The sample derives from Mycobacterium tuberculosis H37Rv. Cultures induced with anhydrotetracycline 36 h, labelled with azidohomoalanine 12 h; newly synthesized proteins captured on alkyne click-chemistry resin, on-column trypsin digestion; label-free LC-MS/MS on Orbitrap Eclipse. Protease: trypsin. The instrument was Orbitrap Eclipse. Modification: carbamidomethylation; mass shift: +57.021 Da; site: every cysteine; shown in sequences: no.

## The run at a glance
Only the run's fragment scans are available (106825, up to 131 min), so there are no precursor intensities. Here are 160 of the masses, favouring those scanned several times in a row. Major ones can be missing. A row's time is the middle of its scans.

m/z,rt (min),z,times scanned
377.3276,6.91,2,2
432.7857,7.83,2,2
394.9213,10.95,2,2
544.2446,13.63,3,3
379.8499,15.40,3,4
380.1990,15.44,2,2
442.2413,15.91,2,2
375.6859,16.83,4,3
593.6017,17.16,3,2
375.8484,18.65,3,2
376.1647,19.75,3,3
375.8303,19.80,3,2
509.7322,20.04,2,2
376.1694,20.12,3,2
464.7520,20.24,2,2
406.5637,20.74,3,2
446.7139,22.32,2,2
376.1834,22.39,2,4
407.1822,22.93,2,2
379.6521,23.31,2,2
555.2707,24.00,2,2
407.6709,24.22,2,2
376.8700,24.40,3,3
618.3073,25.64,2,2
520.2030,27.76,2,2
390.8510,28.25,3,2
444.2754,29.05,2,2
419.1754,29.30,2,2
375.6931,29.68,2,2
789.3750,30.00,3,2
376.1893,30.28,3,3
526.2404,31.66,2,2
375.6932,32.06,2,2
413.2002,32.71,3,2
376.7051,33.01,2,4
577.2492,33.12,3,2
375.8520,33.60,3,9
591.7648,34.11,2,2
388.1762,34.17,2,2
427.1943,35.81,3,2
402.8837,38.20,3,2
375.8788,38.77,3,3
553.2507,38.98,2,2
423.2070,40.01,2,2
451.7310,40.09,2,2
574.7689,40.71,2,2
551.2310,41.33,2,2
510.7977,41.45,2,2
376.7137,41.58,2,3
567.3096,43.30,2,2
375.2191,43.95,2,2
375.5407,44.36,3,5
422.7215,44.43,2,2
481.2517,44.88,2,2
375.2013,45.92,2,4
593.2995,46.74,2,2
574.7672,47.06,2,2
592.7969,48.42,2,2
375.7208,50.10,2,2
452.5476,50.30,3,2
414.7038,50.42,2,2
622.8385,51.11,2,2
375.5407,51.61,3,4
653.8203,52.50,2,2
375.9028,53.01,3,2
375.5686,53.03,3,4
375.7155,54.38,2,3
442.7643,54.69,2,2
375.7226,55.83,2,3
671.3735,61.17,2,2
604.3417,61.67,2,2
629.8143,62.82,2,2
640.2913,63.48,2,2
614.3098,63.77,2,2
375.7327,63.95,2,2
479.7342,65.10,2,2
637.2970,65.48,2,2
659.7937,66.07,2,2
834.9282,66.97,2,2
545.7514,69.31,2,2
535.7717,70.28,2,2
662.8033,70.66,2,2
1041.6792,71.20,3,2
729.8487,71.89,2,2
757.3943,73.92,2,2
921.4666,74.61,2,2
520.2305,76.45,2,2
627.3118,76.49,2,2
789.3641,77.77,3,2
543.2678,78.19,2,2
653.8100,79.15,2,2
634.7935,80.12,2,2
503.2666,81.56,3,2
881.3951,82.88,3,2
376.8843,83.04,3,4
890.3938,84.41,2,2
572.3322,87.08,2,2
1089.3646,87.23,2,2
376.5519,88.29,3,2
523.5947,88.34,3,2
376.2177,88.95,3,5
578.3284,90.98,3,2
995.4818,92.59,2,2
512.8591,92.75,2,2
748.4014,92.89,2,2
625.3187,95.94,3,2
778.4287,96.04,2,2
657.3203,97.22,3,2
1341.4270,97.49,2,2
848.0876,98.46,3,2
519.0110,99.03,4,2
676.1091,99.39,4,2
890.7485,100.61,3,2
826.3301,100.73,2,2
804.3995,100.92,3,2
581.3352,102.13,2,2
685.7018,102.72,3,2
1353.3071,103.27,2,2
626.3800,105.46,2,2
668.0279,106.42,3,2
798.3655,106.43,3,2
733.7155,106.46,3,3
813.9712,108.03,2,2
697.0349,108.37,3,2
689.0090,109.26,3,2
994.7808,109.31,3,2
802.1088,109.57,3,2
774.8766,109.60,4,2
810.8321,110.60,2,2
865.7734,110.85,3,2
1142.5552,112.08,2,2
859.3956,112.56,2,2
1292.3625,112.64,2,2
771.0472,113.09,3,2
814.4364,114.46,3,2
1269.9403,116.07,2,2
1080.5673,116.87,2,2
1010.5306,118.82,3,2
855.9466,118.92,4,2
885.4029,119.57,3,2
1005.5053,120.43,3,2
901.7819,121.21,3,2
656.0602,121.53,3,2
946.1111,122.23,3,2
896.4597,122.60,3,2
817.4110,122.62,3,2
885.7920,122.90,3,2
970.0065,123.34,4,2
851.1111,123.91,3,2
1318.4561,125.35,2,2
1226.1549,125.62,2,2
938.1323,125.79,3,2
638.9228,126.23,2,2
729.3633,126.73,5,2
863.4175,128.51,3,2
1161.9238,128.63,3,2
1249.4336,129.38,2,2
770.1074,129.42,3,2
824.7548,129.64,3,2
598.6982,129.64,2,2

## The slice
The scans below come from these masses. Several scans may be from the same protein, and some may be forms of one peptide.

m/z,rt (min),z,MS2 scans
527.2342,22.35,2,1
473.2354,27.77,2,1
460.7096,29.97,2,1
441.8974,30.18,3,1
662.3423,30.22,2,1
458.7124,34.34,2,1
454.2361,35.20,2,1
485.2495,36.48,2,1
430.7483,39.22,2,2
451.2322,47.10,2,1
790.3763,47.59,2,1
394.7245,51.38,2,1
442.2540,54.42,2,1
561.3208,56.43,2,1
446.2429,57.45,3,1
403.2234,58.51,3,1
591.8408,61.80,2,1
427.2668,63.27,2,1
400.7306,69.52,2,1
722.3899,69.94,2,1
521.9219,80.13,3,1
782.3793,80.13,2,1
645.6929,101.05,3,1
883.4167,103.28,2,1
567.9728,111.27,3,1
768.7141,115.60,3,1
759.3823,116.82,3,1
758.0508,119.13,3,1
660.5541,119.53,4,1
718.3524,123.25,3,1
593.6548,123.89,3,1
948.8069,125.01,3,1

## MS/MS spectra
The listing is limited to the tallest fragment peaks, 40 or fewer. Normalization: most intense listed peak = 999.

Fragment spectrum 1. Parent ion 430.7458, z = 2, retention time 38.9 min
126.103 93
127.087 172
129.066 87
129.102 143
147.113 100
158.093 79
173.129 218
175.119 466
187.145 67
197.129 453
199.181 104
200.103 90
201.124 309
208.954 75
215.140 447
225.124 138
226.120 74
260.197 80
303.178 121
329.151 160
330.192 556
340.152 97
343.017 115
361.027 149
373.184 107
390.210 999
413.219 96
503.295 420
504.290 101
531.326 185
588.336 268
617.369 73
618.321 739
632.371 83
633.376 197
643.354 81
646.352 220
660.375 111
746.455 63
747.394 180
Fragment assignments: 175.119: y1+ +R | 531.326: y5+ | 646.352: y6+ +D | 747.394: y7+ +T | 215.140: b2+ +LT | 158.093: y1-NH3+ | 197.129: b2-H2O+ | 187.145: a2+
Candidate: LTDTAALR
Probability correct: 0.98
From: Galactan 5-O-arabinofuranosyltransferase (aftA, P9WN03)

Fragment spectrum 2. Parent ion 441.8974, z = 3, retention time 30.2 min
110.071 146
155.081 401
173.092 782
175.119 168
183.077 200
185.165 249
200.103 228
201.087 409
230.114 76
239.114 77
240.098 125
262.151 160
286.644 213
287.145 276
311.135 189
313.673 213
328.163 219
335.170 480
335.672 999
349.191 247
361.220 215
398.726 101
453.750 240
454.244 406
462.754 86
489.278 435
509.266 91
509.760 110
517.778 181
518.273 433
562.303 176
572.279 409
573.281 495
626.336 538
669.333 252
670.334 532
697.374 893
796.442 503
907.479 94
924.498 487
Fragment assignments: 175.119: y1+ +R | 262.151: y2+ +S | 361.220: y3+ +V | 489.278: y4+ +Q | 626.336: y5+ +H | 313.673: y5++ | 697.374: y6+ +A | 349.191: y6++ | 796.442: y7+ +V | 398.726: y7++ | 924.498: y8+ +Q | 462.754: y8++ | 562.303: y10++ +AQ | 201.087: b2+ +AE | 907.479: y8-NH3+ | 453.750: y8-H2O++ | 454.244: y8-NH3++ | 517.778: y9-H2O++ | 518.273: y9-NH3++ | 183.077: b2-H2O+ | 173.092: a2+ | 200.103: int(AQ) | 328.163: int(AQQ) | 110.071: imm. H
Candidate: AEAQQVAHQVSR
Probability correct: 0.99
From: Probable conserved lipoprotein LpqD (lpqD, O50416)

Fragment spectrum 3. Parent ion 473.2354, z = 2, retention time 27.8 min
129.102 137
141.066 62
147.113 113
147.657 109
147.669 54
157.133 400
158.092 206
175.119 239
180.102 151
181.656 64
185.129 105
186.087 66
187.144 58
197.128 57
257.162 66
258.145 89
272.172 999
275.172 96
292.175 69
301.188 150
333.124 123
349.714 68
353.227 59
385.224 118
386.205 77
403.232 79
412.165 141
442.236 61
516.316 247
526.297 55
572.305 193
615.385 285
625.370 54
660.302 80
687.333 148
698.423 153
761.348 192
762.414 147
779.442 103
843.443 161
Fragment assignments: 175.119: y1+ +R | 272.172: y2+ +P | 660.302: y6+ | 761.348: y7+ +T | 185.129: b2+ +AI | 158.092: y1-NH3+ | 157.133: a2+
Candidate: AITSADDPR
Probability correct: 0.98
From: Thiamine-phosphate synthase (thiE, P9WG75)

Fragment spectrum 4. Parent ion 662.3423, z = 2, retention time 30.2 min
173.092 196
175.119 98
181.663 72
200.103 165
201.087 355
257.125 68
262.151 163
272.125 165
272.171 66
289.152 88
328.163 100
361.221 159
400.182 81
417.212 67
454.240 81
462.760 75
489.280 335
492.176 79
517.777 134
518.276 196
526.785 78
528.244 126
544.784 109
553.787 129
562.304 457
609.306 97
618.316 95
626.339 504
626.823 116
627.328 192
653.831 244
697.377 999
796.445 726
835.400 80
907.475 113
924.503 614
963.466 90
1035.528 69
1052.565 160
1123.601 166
Same neutral mass as scan 2, at another charge and at about the same time. Shared peaks include that scan's y3+, y4+, y5+, y6+, y7+, y8+, y8++ and y10++.
Fragment assignments: 175.119: y1+ +R | 262.151: y2+ +S | 361.221: y3+ +V | 489.280: y4+ +Q | 626.339: y5+ +H | 697.377: y6+ +A | 796.445: y7+ +V | 924.503: y8+ +Q | 462.760: y8++ | 1052.565: y9+ +Q | 526.785: y9++ | 1123.601: y10+ +A | 562.304: y10++ | 626.823: y11++ +E | 201.087: b2+ +AE | 272.125: b3+ +A | 400.182: b4+ +Q | 528.244: b5+ +Q | 835.400: b8+ +VAH | 963.466: b9+ +Q | 907.475: y8-NH3+ | 454.240: y8-NH3++ | 1035.528: y9-NH3+ | 517.777: y9-H2O++ | 518.276: y9-NH3++ | 553.787: y10-NH3++ | 618.316: y11-NH3++ | 609.306: b6-H2O+ | 173.092: a2+ | 653.831: parent-NH3++ | 200.103: int(AQ) | 257.125: int(QQ) | 328.163: int(AQQ)
Candidate: AEAQQVAHQVSR
Probability correct: 0.99
From: Probable conserved lipoprotein LpqD (lpqD, O50416)

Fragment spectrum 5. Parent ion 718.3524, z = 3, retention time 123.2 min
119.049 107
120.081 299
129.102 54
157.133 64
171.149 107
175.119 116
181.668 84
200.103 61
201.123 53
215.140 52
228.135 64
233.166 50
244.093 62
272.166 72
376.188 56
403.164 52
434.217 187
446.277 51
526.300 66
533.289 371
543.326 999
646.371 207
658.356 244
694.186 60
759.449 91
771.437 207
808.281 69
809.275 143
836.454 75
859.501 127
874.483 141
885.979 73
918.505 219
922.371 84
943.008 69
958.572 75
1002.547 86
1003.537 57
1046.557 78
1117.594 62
Fragment assignments: 175.119: y1+ +R | 446.277: y4+ +ATV | 543.326: y5+ +P | 272.166: y5++ | 658.356: y6+ +D | 771.437: y7+ +L | 918.505: y8+ +F | 1046.557: y9+ +Q | 1117.594: y10+ +A | 809.275: b7+ | 922.371: b8+ +L | 526.300: y5-NH3+ | 200.103: int(AQ) | 201.123: int(TV) | 376.188: int(FLD) | 403.164: int(CEL) | 120.081: imm. F
Candidate: FDADACELLAQFLDPATVR with an M+1 precursor
Probability correct: 0.99
From: Nicotinate phosphoribosyltransferase pncB1 (pncB1, P9WJI8)

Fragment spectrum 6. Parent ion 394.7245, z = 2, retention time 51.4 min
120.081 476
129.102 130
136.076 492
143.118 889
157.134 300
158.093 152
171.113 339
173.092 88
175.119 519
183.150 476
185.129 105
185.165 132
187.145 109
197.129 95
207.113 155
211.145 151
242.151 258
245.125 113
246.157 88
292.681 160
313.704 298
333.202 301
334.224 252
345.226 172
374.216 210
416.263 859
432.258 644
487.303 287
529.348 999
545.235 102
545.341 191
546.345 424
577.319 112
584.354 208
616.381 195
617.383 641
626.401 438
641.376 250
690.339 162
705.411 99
Fragment assignments: 175.119: y1+ +R | 246.157: y2+ +A | 374.216: y3+ +Q | 487.303: y4+ +L | 584.354: y5+ +P | 292.681: y5++ | 641.376: y6+ +G | 158.093: y1-NH3+ | 120.081: imm. F
Candidate: FGPLQAR
Probability correct: 0.99
From: Thiamine-phosphate synthase (thiE, P9WG75)
Another precursor seems to contribute: GLAIVASR/2 at m/z 393.75, with 171.113: b2+ | 242.151: b3+ | 432.258: y4+ | 545.341: y5+ | 616.381: y6+

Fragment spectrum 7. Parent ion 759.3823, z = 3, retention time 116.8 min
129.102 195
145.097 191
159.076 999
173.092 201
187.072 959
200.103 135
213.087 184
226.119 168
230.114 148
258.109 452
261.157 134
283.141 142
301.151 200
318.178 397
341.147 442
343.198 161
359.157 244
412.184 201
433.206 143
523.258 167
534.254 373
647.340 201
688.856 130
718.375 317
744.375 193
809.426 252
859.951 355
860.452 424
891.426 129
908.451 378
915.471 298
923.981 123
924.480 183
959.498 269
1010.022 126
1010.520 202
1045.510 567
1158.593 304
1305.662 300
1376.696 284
Fragment assignments: 261.157: y2+ +NK | 318.178: y3+ +G | 433.206: y4+ +D | 534.254: y5+ +T | 647.340: y6+ +I | 718.375: y7+ +A | 908.451: y8+ +W[+3.9949] | 1045.510: y9+ +H | 523.258: y9++ | 1158.593: y10+ +L | 1305.662: y11+ +F | 1376.696: y12+ +A | 688.856: y12++ | 809.426: y14++ +LQ | 859.951: y15++ +T | 923.981: y16++ +Q | 959.498: y17++ +A | 1010.022: y18++ +T | 187.072: b2+ +DA | 258.109: b3+ +A | 359.157: b4+ +T | 129.102: y1-H2O+ | 301.151: y3-NH3+ | 891.426: y8-NH3+ | 744.375: y13-NH3++ | 915.471: y16-NH3++ | 341.147: b4-H2O+ | 412.184: b5-H2O+ | 159.076: a2+ | 230.114: a3+ | 145.097: int(AT-CO) | 173.092: int(AT) | 200.103: int(AQ) | 343.198: int(QTL) | 860.452: y15++ M+1 | 924.480: y16++ M+1 | 1010.520: y18++ M+1
Candidate: DAATAQTLQAFLHW[+3.9949]AITDGNK
Probability correct: 0.90
From: Phosphate-binding protein PstS 1 (pstS1, P9WGU1)

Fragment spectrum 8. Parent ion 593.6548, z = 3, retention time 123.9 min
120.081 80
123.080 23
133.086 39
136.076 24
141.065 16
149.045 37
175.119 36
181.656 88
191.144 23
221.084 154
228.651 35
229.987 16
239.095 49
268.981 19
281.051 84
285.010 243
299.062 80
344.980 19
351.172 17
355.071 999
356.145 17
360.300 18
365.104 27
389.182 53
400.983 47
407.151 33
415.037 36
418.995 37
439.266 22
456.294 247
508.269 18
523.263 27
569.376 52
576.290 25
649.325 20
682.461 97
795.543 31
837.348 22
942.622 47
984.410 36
Fragment assignments: 175.119: y1+ +R | 456.294: y4+ +PLA | 228.651: y4++ | 569.376: y5+ +I | 682.461: y6+ +L | 795.543: y7+ +L | 942.622: y8+ +F | 837.348: b7+ | 984.410: b8+ +F | 439.266: y4-NH3+ | 389.182: int(PYQ) | 120.081: imm. F | 136.076: imm. Y
Candidate: ADFDPYQFLLIPLAR
Probability correct: 0.90
From: Probable CDP-diacylglycerol pyrophosphatase (cdh, P9WPG9)

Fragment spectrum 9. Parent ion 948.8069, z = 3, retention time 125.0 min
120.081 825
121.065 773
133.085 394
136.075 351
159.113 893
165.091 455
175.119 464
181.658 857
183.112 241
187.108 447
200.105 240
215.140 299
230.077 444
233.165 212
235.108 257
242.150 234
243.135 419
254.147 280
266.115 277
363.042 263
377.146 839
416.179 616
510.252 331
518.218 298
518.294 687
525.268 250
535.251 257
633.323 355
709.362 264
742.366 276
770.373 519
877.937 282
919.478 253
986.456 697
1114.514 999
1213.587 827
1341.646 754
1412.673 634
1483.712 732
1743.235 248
Fragment assignments: 175.119: y1+ +R | 518.294: y4+ +ELT | 633.323: y5+ +D | 770.373: y6+ +H | 986.456: y8+ +SE | 1114.514: y9+ +Q | 1213.587: y10+ +V | 1341.646: y11+ +Q | 1412.673: y12+ +A | 1483.712: y13+ +A | 742.366: y13++ | 877.937: y16++ +TGI | 187.108: b2+ +SV | 416.179: b4+ +ND | 159.113: a2+ | 200.105: int(AQ) | 215.140: int(TL) | 230.077: int(ND) | 242.150: int(GIA) | 243.135: int(IE) | 377.146: int(NDF) | 120.081: imm. F
Candidate: SVNDFIEATLTGIAAQVQSEHDELTR
Probability correct: 0.99
From: Conserved protein (Rv1194c, O05296)

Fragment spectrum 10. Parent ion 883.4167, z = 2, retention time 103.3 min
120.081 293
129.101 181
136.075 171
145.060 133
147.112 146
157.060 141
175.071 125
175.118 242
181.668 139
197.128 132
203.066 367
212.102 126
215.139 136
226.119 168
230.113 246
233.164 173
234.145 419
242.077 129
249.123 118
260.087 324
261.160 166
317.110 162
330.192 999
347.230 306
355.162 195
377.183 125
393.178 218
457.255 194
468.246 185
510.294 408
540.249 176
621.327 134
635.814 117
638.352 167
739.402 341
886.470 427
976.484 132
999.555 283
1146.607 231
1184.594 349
Fragment assignments: 147.112: y1+ +K | 234.145: y2+ +S | 347.230: y3+ +L | 510.294: y4+ +Y | 638.352: y5+ +Q | 739.402: y6+ +T | 886.470: y7+ +F | 999.555: y8+ +L | 1146.607: y9+ +F | 203.066: b2+ +SD | 260.087: b3+ +G | 129.101: y1-H2O+ | 621.327: y5-NH3+ | 242.077: b3-H2O+ | 175.071: a2+ | 145.060: int(GS) | 212.102: int(TQ-H2O) | 230.113: int(TQ) | 233.164: int(FL-CO) | 249.123: int(TF) | 261.160: int(FL) | 317.110: int(DGSG) | 377.183: int(FTQ) | 393.178: int(TQY) | 540.249: int(FTQY) | 120.081: imm. F | 136.075: imm. Y
Candidate: SDGSGDTFLFTQYLSK
Probability correct: 0.99
From: Phosphate-binding protein PstS 1 (pstS1, P9WGU1)

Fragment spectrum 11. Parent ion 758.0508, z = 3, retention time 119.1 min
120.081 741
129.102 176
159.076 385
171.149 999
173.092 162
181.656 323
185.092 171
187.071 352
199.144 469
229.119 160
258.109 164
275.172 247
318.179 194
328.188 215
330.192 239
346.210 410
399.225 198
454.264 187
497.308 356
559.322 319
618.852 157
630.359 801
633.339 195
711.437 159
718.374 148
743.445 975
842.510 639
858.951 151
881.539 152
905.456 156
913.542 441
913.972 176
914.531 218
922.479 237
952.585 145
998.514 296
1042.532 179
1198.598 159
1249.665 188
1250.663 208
Against scan 7, the neutral mass is about 3.99 Da lighter. Shared peaks include scan 7's b2+, b3+, y3+ and y7+.
Fragment assignments: 318.179: y3+ +GNK | 718.374: y7+ | 187.071: b2+ +DA | 258.109: b3+ +A | 129.102: y1-H2O+ | 159.076: a2+ | 120.081: imm. F
Candidate: DAATAQTLQAFLHWAITDGNK
Probability correct: 0.60
From: Phosphate-binding protein PstS 1 (pstS1, P9WGU1), if the peptide is right
Another precursor seems to contribute: VVEAFAPAHVVEFFATTDGQAVLANVAGAK/4 at m/z 758.15, with 199.144: b2+ | 275.172: y3+ | 328.188: b3+ | 346.210: y4+ | 399.225: b4+ | 559.322: y6+ | 630.359: y7+ | 743.445: y8+ | 842.510: y9+ | 913.542: y10+ | 922.479: b9+ | 1249.665: b12+

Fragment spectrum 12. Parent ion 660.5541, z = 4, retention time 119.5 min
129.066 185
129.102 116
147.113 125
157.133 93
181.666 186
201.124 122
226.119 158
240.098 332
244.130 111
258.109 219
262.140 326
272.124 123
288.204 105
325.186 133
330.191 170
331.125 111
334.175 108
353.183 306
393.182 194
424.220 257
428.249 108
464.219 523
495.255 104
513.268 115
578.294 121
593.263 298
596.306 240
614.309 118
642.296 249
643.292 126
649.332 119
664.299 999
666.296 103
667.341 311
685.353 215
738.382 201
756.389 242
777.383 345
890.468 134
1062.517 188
Fragment assignments: no assignments
Candidate: no peptide assigned

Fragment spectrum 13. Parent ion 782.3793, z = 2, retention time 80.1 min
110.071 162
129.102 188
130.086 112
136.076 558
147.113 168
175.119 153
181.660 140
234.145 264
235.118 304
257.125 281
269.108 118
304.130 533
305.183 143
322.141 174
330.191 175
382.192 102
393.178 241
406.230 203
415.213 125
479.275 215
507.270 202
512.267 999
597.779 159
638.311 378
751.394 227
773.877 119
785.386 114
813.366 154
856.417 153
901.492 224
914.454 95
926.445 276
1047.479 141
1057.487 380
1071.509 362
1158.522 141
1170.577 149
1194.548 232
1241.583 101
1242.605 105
Fragment assignments: 147.113: y1+ +K | 234.145: y2+ +S | 305.183: y3+ +A | 406.230: y4+ +T | 813.366: y7+ +YED | 926.445: y8+ +I | 1057.487: y9+ +M | 1194.548: y10+ +H | 597.779: y10++ | 257.125: b3+ +AGQ | 507.270: b5+ +LH | 638.311: b6+ +M | 751.394: b7+ +I | 914.454: b8+ +Y | 1158.522: b10+ +ED | 129.102: y1-H2O+ | 130.086: y1-NH3+ | 479.275: a5+ | 773.877: parent-NH3++ | 269.108: int(HM) | 382.192: int(LHM) | 110.071: imm. H | 136.076: imm. Y
Candidate: AGQLHMIYEDTASK
Probability correct: 0.99
From: ESAT-6-like protein EsxC (esxC, P9WNI1)
Another precursor seems to contribute: GTYAVSQACIPHMK/2 at m/z 781.88, with 322.141: b3+ | 393.178: b4+ | 415.213: y3+ | 512.267: y4+ | 785.386: y6+ | 856.417: y7+ | 1071.509: y9+ | 1170.577: y10+

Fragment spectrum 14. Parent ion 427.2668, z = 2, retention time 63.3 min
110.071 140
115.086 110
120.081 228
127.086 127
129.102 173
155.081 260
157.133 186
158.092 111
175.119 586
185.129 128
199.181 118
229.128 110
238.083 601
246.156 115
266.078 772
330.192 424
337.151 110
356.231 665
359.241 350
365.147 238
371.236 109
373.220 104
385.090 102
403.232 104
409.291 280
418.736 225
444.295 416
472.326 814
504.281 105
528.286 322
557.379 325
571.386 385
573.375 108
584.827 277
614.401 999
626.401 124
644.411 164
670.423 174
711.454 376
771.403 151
Fragment assignments: 175.119: y1+ +R | 444.295: y4+ +GLV | 557.379: y5+ +L | 614.401: y6+ +G | 711.454: y7+ +P | 356.231: y7++ | 158.092: y1-NH3+ | 115.086: a2+
Candidate: AAPGLGLVR
Probability correct: 0.99
From: Thiamine-phosphate synthase (thiE, P9WG75)

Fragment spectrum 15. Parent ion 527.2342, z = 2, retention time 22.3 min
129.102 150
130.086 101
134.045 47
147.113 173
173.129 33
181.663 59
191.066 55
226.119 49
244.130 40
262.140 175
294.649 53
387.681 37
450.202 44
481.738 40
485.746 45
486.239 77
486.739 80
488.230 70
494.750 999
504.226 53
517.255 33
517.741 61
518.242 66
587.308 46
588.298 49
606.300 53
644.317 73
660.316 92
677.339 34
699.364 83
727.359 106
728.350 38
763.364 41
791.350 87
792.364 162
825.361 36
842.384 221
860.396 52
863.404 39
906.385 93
Fragment assignments: 134.045: y1+ +D | 191.066: y2+ +G | 606.300: b7+ | 677.339: b8+ +A | 792.364: b9+ +D | 863.404: b10+ +A | 517.255: b6-H2O+ | 294.649: b7-H2O++ | 387.681: b9-H2O++
Candidate: HAGPATAADAGD
Probability correct: 0.90
From: ESAT-6-like protein EsxQ (esxQ, P9WNJ1)
Another precursor seems to contribute: RAM[+15.9949]EVGMDK/2 at m/z 526.75, with 147.113: y1+ | 262.140: y2+ | 450.202: y4+ | 504.226: b4+ | 660.316: b6+ | 791.350: b7+ | 906.385: b8+

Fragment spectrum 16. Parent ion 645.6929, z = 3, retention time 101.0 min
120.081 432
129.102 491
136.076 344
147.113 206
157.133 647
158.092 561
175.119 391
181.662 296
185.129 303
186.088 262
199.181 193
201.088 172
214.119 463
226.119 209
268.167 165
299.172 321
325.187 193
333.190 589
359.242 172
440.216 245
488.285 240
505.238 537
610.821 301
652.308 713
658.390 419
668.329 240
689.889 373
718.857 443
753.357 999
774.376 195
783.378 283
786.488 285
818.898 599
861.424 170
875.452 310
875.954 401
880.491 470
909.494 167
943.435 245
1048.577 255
Fragment assignments: no assignments
Candidate: no peptide assigned
Part of the spectrum fits: NALAETDGDFDKAVEALR/3 at m/z 645.66, with 175.119: y1+ | 186.088: b2+ | 299.172: b3+ | 359.242: y3+ | 488.285: y4+ | 658.390: y6+ | 786.488: y7+ | 1048.577: y9+

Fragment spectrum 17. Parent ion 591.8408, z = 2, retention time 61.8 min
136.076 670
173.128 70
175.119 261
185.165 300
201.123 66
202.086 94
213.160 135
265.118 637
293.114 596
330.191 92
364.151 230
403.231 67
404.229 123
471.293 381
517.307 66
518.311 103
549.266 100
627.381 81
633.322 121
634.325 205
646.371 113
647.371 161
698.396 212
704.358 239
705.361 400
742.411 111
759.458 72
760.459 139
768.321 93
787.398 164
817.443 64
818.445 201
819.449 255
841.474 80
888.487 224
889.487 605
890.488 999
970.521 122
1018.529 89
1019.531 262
Fragment assignments: 471.293: y4+ | 627.381: y6+ +GV | 742.411: y7+ +D | 841.474: y8+ +V | 970.521: y9+ +E | 213.160: b2+ +LV | 1019.531: b10-NH3+ | 185.165: a2+
Candidate: LVEVDGVPVQK
Probability correct: 0.99
From: Nicotinate phosphoribosyltransferase pncB1 (pncB1, P9WJI8)
Another precursor seems to contribute: YEALATEIDR/2 at m/z 590.80, with 175.119: y1+ | 293.114: b2+ | 364.151: b3+ | 403.231: y3+ | 633.322: y5+ | 704.358: y6+ | 817.443: y7+

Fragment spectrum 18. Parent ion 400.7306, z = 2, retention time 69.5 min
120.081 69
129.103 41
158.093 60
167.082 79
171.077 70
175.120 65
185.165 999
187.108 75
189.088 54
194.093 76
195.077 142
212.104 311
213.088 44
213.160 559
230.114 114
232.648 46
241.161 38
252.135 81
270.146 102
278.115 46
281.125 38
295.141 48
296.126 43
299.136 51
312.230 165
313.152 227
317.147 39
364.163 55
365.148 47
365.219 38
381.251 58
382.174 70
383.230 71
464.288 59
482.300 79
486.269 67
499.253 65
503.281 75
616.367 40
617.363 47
Fragment assignments: 503.281: y5+ | 129.103: y1-H2O+
Candidate: SLPADGLK
Probability correct: 0.50
From: Nicotinate phosphoribosyltransferase pncB1 (pncB1, P9WJI8), if the peptide is right

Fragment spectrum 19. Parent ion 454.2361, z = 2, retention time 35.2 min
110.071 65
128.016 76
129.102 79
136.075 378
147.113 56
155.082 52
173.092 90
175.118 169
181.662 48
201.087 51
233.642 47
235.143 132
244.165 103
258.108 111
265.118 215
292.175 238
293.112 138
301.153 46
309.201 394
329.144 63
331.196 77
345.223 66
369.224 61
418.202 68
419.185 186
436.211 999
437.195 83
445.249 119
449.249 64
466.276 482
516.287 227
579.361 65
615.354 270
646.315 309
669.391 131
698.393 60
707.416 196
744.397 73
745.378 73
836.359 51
Fragment assignments: 175.118: y1+ +R | 445.249: y5+ | 516.287: y6+ +A | 615.354: y7+ +V | 744.397: y8+ +E | 293.112: b2+ +YE | 265.118: a2+ | 136.075: imm. Y
Candidate: YEVAGGGVR
Probability correct: 0.99
From: Possible oxidoreductase (Rv2263, O53537)

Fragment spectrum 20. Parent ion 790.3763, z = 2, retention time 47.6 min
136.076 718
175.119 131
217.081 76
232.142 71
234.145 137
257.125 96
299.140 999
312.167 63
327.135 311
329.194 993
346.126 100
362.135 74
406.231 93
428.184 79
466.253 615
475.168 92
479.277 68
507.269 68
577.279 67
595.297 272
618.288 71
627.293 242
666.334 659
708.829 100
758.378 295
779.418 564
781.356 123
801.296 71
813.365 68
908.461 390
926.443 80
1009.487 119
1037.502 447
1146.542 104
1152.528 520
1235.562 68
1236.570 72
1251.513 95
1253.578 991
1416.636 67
Compared with scan 13, the neutral mass is about 15.99 Da heavier. The peaks in common include that scan's b3+, b5+, y2+, y4+, y7+ and y8+.
Fragment assignments: 234.145: y2+ +SK | 406.231: y4+ +TA | 813.365: y7+ +YED | 926.443: y8+ +I | 257.125: b3+ +AGQ | 507.269: b5+ +LH | 1009.487: y9-CH4SO+ | 1146.542: y10-CH4SO+ | 479.277: a5+ | 758.378: parent-CH4SO++ | 136.076: imm. Y
Candidate: AGQLHM[+15.9949]IYEDTASK
Probability correct: 0.90
From: ESAT-6-like protein EsxC (esxC, P9WNI1)
Another precursor seems to contribute: YYTDEELAEHPGR/2 at m/z 790.36, with 175.119: y1+ | 232.142: y2+ | 327.135: b2+ | 329.194: y3+ | 428.184: b3+ | 466.253: y4+ | 595.297: y5+ | 666.334: y6+ | 779.418: y7+ | 801.296: b6+ | 908.461: y8+ | 1037.502: y9+ | 1152.528: y10+ | 1251.513: b10+ | 1253.578: y11+ | 1416.636: y12+

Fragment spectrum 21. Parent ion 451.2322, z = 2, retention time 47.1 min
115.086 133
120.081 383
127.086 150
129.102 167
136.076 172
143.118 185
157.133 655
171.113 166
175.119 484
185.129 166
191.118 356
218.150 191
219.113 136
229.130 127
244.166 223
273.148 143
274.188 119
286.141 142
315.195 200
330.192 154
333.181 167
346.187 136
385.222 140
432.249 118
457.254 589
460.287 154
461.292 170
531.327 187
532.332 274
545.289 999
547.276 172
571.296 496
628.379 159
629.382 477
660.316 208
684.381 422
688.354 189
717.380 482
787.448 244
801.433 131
Fragment assignments: 175.119: y1+ +R | 545.289: y4+ +PLC | 273.148: y4++ | 660.316: y5+ +D | 115.086: a2+
Candidate: AAVDPLCR
Probability correct: 0.90
From: Galactan 5-O-arabinofuranosyltransferase (aftA, P9WN03)

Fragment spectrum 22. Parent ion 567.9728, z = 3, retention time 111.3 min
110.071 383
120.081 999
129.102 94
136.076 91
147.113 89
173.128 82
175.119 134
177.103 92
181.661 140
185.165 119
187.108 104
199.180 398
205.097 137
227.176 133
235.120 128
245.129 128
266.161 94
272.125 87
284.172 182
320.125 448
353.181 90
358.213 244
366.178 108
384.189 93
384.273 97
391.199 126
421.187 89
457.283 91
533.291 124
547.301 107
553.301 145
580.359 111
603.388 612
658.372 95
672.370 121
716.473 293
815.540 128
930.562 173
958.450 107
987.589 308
Fragment assignments: no assignments
Candidate: unidentified
Part of the spectrum fits: FGDVLPFLVK/2 at m/z 567.83, with 147.113: y1+ | 205.097: b2+ | 320.125: b3+ | 603.388: y5+ | 716.473: y6+ | 815.540: y7+ | 930.562: y8+ | 987.589: y9+

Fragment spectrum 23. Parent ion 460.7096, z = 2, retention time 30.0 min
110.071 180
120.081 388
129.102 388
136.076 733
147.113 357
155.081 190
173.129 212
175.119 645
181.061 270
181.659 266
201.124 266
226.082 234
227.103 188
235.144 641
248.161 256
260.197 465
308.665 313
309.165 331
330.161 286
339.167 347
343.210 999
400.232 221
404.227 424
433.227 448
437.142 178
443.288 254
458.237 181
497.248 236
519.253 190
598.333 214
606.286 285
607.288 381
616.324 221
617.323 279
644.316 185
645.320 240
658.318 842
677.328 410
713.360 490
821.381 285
Fragment assignments: 147.113: y1+ +K | 677.328: y6+ | 339.167: y6++ | 129.102: y1-H2O+ | 330.161: y6-H2O++ | 226.082: b2-H2O+
Candidate: QDPEGW[+3.9949]GK
Probability correct: 0.35
From: Phosphate-binding protein PstS 1 (pstS1, P9WGU1), if the peptide is right

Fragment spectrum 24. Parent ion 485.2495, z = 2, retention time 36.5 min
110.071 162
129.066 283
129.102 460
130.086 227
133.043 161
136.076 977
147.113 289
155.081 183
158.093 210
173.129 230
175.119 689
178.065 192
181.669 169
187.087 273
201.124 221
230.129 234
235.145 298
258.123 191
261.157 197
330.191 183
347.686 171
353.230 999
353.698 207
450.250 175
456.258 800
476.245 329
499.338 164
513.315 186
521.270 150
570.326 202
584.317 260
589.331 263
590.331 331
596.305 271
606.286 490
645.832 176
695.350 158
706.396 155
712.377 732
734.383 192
Fragment assignments: 175.119: y1+ +R | 456.258: y4+ +PSP | 584.317: y5+ +Q | 712.377: y6+ +Q | 258.123: b2+ +AW | 158.093: y1-NH3+ | 695.350: y6-NH3+ | 347.686: y6-H2O++ | 230.129: a2+ | 476.245: parent-H2O++
Candidate: AWQQPSPR
Probability correct: 0.95
From: Conserved protein (Rv1194c, O05296)

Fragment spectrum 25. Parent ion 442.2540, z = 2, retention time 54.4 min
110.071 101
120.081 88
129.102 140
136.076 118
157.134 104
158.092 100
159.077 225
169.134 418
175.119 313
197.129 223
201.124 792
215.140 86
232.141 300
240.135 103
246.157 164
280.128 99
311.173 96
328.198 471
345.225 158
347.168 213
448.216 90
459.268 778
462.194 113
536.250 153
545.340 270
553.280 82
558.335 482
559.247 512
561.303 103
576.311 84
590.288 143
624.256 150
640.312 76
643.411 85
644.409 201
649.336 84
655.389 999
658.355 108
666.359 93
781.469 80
Fragment assignments: 175.119: y1+ +R | 246.157: y2+ +A | 345.225: y3+ +V | 459.268: y4+ +N | 558.335: y5+ +V | 655.389: y6+ +P | 328.198: y6++ | 158.092: y1-NH3+ | 201.124: a2+ | 169.134: int(PV-CO) | 197.129: int(PV) | 311.173: int(PVN)
Candidate: DLPVNVAR
Probability correct: 0.99
From: Thiamine-phosphate synthase (thiE, P9WG75)
Another precursor seems to contribute: KFYNLTPDDGR/3 at m/z 442.55, with 232.141: y2+ | 347.168: y3+ | 462.194: y4+ | 553.280: b4+ | 559.247: y5+ | 666.359: b5+

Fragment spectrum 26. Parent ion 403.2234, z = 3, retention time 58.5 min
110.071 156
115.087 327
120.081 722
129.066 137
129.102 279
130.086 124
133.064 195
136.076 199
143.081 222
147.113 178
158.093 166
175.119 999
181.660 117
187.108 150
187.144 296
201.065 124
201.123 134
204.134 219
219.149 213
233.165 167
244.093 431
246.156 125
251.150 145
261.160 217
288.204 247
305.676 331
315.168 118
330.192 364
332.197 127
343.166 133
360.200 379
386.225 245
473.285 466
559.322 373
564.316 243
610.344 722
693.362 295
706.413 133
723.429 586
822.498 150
Fragment assignments: 175.119: y1+ +R | 360.200: y3+ +GQ | 473.285: y4+ +L | 610.344: y5+ +H | 305.676: y5++ | 723.429: y6+ +L | 822.498: y7+ +V | 143.081: b2+ +AA | 158.093: y1-NH3+ | 115.087: a2+ | 129.066: int(AG) | 244.093: int(GAD) | 251.150: int(LH) | 110.071: imm. H
Candidate: AAGADVLHLGQR
Probability correct: 0.99
From: Thiamine-phosphate synthase (thiE, P9WG75)

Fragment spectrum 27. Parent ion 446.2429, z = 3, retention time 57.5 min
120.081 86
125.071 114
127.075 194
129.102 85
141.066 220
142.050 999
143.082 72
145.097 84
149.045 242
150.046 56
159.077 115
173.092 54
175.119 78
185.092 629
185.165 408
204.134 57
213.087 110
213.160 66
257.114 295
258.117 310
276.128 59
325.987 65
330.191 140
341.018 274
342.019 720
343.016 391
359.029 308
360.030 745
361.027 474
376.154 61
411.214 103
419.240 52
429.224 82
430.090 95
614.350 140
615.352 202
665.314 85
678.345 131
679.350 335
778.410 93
Fragment assignments: no assignments
Candidate: unidentified

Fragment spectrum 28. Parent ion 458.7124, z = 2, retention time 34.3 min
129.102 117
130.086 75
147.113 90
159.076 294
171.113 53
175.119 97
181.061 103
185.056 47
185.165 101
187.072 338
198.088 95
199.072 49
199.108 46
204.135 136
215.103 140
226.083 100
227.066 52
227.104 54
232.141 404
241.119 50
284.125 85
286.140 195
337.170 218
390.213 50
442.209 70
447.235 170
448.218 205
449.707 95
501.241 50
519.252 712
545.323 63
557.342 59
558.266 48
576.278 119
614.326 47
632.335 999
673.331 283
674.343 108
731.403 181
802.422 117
Fragment assignments: 147.113: y1+ +K | 204.135: y2+ +G | 390.213: y3+ +W | 447.235: y4+ +G | 576.278: y5+ +E | 673.331: y6+ +P | 337.170: y6++ | 129.102: y1-H2O+ | 130.086: y1-NH3+ | 558.266: y5-H2O+ | 226.083: b2-H2O+ | 227.066: b2-NH3+ | 449.707: parent-H2O++ | 284.125: int(PEG)
Candidate: QDPEGWGK
Probability correct: 0.99
From: Phosphate-binding protein PstS 1 (pstS1, P9WGU1)
Another precursor seems to contribute: DAVLATDGR/2 at m/z 459.24, with 175.119: y1+ | 187.072: b2+ | 232.141: y2+ | 286.140: b3+ | 448.218: y4+ | 519.252: y5+ | 632.335: y6+ | 731.403: y7+

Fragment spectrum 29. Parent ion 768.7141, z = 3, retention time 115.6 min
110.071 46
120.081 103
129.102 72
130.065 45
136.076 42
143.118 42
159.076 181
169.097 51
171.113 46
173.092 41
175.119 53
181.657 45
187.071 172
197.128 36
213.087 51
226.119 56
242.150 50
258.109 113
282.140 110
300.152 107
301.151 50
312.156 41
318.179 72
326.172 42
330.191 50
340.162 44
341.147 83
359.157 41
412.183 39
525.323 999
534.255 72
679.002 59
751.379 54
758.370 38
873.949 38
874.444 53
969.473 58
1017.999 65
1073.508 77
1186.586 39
Fragment assignments: 318.179: y3+ +GNK | 534.255: y5+ +TD | 1073.508: y9+ | 1186.586: y10+ +L | 873.949: y15++ | 187.071: b2+ +DA | 258.109: b3+ +A | 359.157: b4+ +T | 129.102: y1-H2O+ | 301.151: y3-NH3+ | 758.370: y13-NH3++ | 341.147: b4-H2O+ | 412.183: b5-H2O+ | 159.076: a2+ | 110.071: imm. H | 120.081: imm. F | 874.444: y15++ M+1
Candidate: DAATAQTLQAFLHW[+31.9898]AITDGNK
Probability correct: 0.35
From: Phosphate-binding protein PstS 1 (pstS1, P9WGU1), if the peptide is right

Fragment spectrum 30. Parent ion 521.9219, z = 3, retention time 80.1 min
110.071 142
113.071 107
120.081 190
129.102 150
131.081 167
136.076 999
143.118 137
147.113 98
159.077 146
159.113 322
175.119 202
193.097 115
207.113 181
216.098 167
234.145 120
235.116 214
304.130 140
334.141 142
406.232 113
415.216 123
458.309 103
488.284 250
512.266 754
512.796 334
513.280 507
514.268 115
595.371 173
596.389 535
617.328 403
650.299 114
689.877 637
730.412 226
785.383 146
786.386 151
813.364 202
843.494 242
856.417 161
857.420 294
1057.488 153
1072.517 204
The same neutral mass as scan 13, at another charge and at about the same time. The peaks in common include scan 13's y1+, y2+, y4+, y7+ and y9+.
Fragment assignments: 147.113: y1+ +K | 234.145: y2+ +S | 406.232: y4+ +TA | 650.299: y6+ +ED | 813.364: y7+ +Y | 1057.488: y9+ +MI | 129.102: y1-H2O+ | 110.071: imm. H | 136.076: imm. Y
Candidate: AGQLHMIYEDTASK
Probability correct: 0.90
From: ESAT-6-like protein EsxC (esxC, P9WNI1)
Another precursor seems to contribute: GTYAVSQACIPHMK/3 at m/z 521.59, with 159.077: b2+ | 415.216: y3+ | 512.266: y4+ | 785.383: y6+ | 856.417: y7+

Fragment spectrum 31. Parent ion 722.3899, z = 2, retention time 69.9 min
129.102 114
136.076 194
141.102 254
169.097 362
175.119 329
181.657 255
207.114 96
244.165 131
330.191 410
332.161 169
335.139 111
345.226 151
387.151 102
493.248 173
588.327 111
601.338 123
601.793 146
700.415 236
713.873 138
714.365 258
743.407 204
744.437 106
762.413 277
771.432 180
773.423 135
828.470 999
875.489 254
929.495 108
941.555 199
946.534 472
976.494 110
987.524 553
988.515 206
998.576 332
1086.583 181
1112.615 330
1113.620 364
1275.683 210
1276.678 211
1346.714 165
Fragment assignments: 175.119: y1+ +R | 345.226: y3+ +VA | 601.338: y5+ +QQ | 700.415: y6+ +V | 828.470: y8+ +GA | 941.555: y9+ +L | 998.576: y10+ +G | 1112.615: y11+ +N | 1275.683: y12+ +Y | 1346.714: y13+ +A | 169.097: b2+ +PA | 332.161: b3+ +Y | 141.102: a2+ | 713.873: parent-NH3++ | 136.076: imm. Y | 1113.620: y11+ M+1 | 1276.678: y12+ M+1
Candidate: PAYNGLGAVQQVAR
Probability correct: 0.99
From: Protein translocase subunit SecD (secD, P9WGP1)

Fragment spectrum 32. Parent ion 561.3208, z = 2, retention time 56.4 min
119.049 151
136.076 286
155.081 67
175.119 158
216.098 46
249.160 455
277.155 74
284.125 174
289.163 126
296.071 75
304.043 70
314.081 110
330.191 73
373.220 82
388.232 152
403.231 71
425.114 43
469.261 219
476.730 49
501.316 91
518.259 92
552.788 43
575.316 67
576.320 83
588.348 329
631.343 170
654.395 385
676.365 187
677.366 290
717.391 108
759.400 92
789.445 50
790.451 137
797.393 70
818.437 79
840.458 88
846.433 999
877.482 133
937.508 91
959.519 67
Fragment assignments: 175.119: y1+ +R | 373.220: y3+ +PT | 654.395: y6+ +PAI | 840.458: y8+ +GE | 937.508: y9+ +P | 469.261: y9++
Candidate: LAPGEPAIPTR
Probability correct: 0.99
From: Nicotinate phosphoribosyltransferase pncB1 (pncB1, P9WJI8)
Another precursor seems to contribute: YISQIDVER/2 at m/z 561.79, with 277.155: b2+ | 403.231: y3+ | 518.259: y4+ | 631.343: y5+ | 759.400: y6+ | 846.433: y7+ | 959.519: y8+

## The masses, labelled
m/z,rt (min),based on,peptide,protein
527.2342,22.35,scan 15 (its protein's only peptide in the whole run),HAGPATAADAGD,esxQ (rests on one peptide)
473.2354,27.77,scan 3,AITSADDPR,thiE
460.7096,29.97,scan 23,QDPEGW[+3.9949]GK (only a guess),"pstS1, if the peptide is right"
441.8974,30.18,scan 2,AEAQQVAHQVSR,lpqD
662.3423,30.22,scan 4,AEAQQVAHQVSR,lpqD
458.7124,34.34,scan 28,QDPEGWGK,pstS1
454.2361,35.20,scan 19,YEVAGGGVR,Possible oxidoreductase (O53537)
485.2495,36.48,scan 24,AWQQPSPR,Conserved protein (O05296)
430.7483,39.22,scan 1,LTDTAALR,aftA
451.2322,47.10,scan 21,AAVDPLCR,aftA
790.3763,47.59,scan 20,AGQLHM[+15.9949]IYEDTASK,esxC
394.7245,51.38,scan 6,FGPLQAR,thiE
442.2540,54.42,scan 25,DLPVNVAR,thiE
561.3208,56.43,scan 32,LAPGEPAIPTR,pncB1
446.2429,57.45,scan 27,unlabelled,-
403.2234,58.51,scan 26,AAGADVLHLGQR,thiE
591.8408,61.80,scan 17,LVEVDGVPVQK,pncB1
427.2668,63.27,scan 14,AAPGLGLVR,thiE
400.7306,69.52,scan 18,SLPADGLK (only a guess),"pncB1, if the peptide is right"
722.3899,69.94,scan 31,PAYNGLGAVQQVAR,secD
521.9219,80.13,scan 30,AGQLHMIYEDTASK,esxC
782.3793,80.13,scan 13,AGQLHMIYEDTASK,esxC
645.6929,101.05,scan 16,unlabelled,-
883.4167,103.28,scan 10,SDGSGDTFLFTQYLSK,pstS1
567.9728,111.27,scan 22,unlabelled,-
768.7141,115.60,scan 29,DAATAQTLQAFLHW[+31.9898]AITDGNK (only a guess),"pstS1, if the peptide is right"
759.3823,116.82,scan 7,DAATAQTLQAFLHW[+3.9949]AITDGNK,pstS1
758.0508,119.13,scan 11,DAATAQTLQAFLHWAITDGNK (uncertain),"pstS1, if the peptide is right"
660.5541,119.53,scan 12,unlabelled,-
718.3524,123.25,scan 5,FDADACELLAQFLDPATVR with an M+1 precursor,pncB1
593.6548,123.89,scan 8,ADFDPYQFLLIPLAR,cdh
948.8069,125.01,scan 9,SVNDFIEATLTGIAAQVQSEHDELTR,Conserved protein (O05296)

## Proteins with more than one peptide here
- Scans 1 and 21: 2 peptides of Galactan 5-O-arabinofuranosyltransferase (aftA, P9WN03). These scans cover residues 139-146 and 301-308 of its 643 residues.
- Scans 3, 6, 14, 25 and 26: 5 peptides of Thiamine-phosphate synthase (thiE, P9WG75). These scans cover residues 52-58, 89-108, 153-161 and 200-208 of its 222 residues.
- Scans 5, 17 and 32: 3 peptides of Nicotinate phosphoribosyltransferase pncB1 (pncB1, P9WJI8). These scans cover residues 78-96, 342-352 and 434-444 of its 448 residues. Scan 18 may belong here too.
- Scans 7, 10 and 28: 3 peptides of Phosphate-binding protein PstS 1 (pstS1, P9WGU1). These scans cover residues 186-209 and 325-345 of its 374 residues. Scans 11, 23 and 29 may belong here too.
- Scans 9 and 24: 2 peptides of Conserved protein (Rv1194c, O05296). These scans cover residues 2-9 and 139-164 of its 421 residues.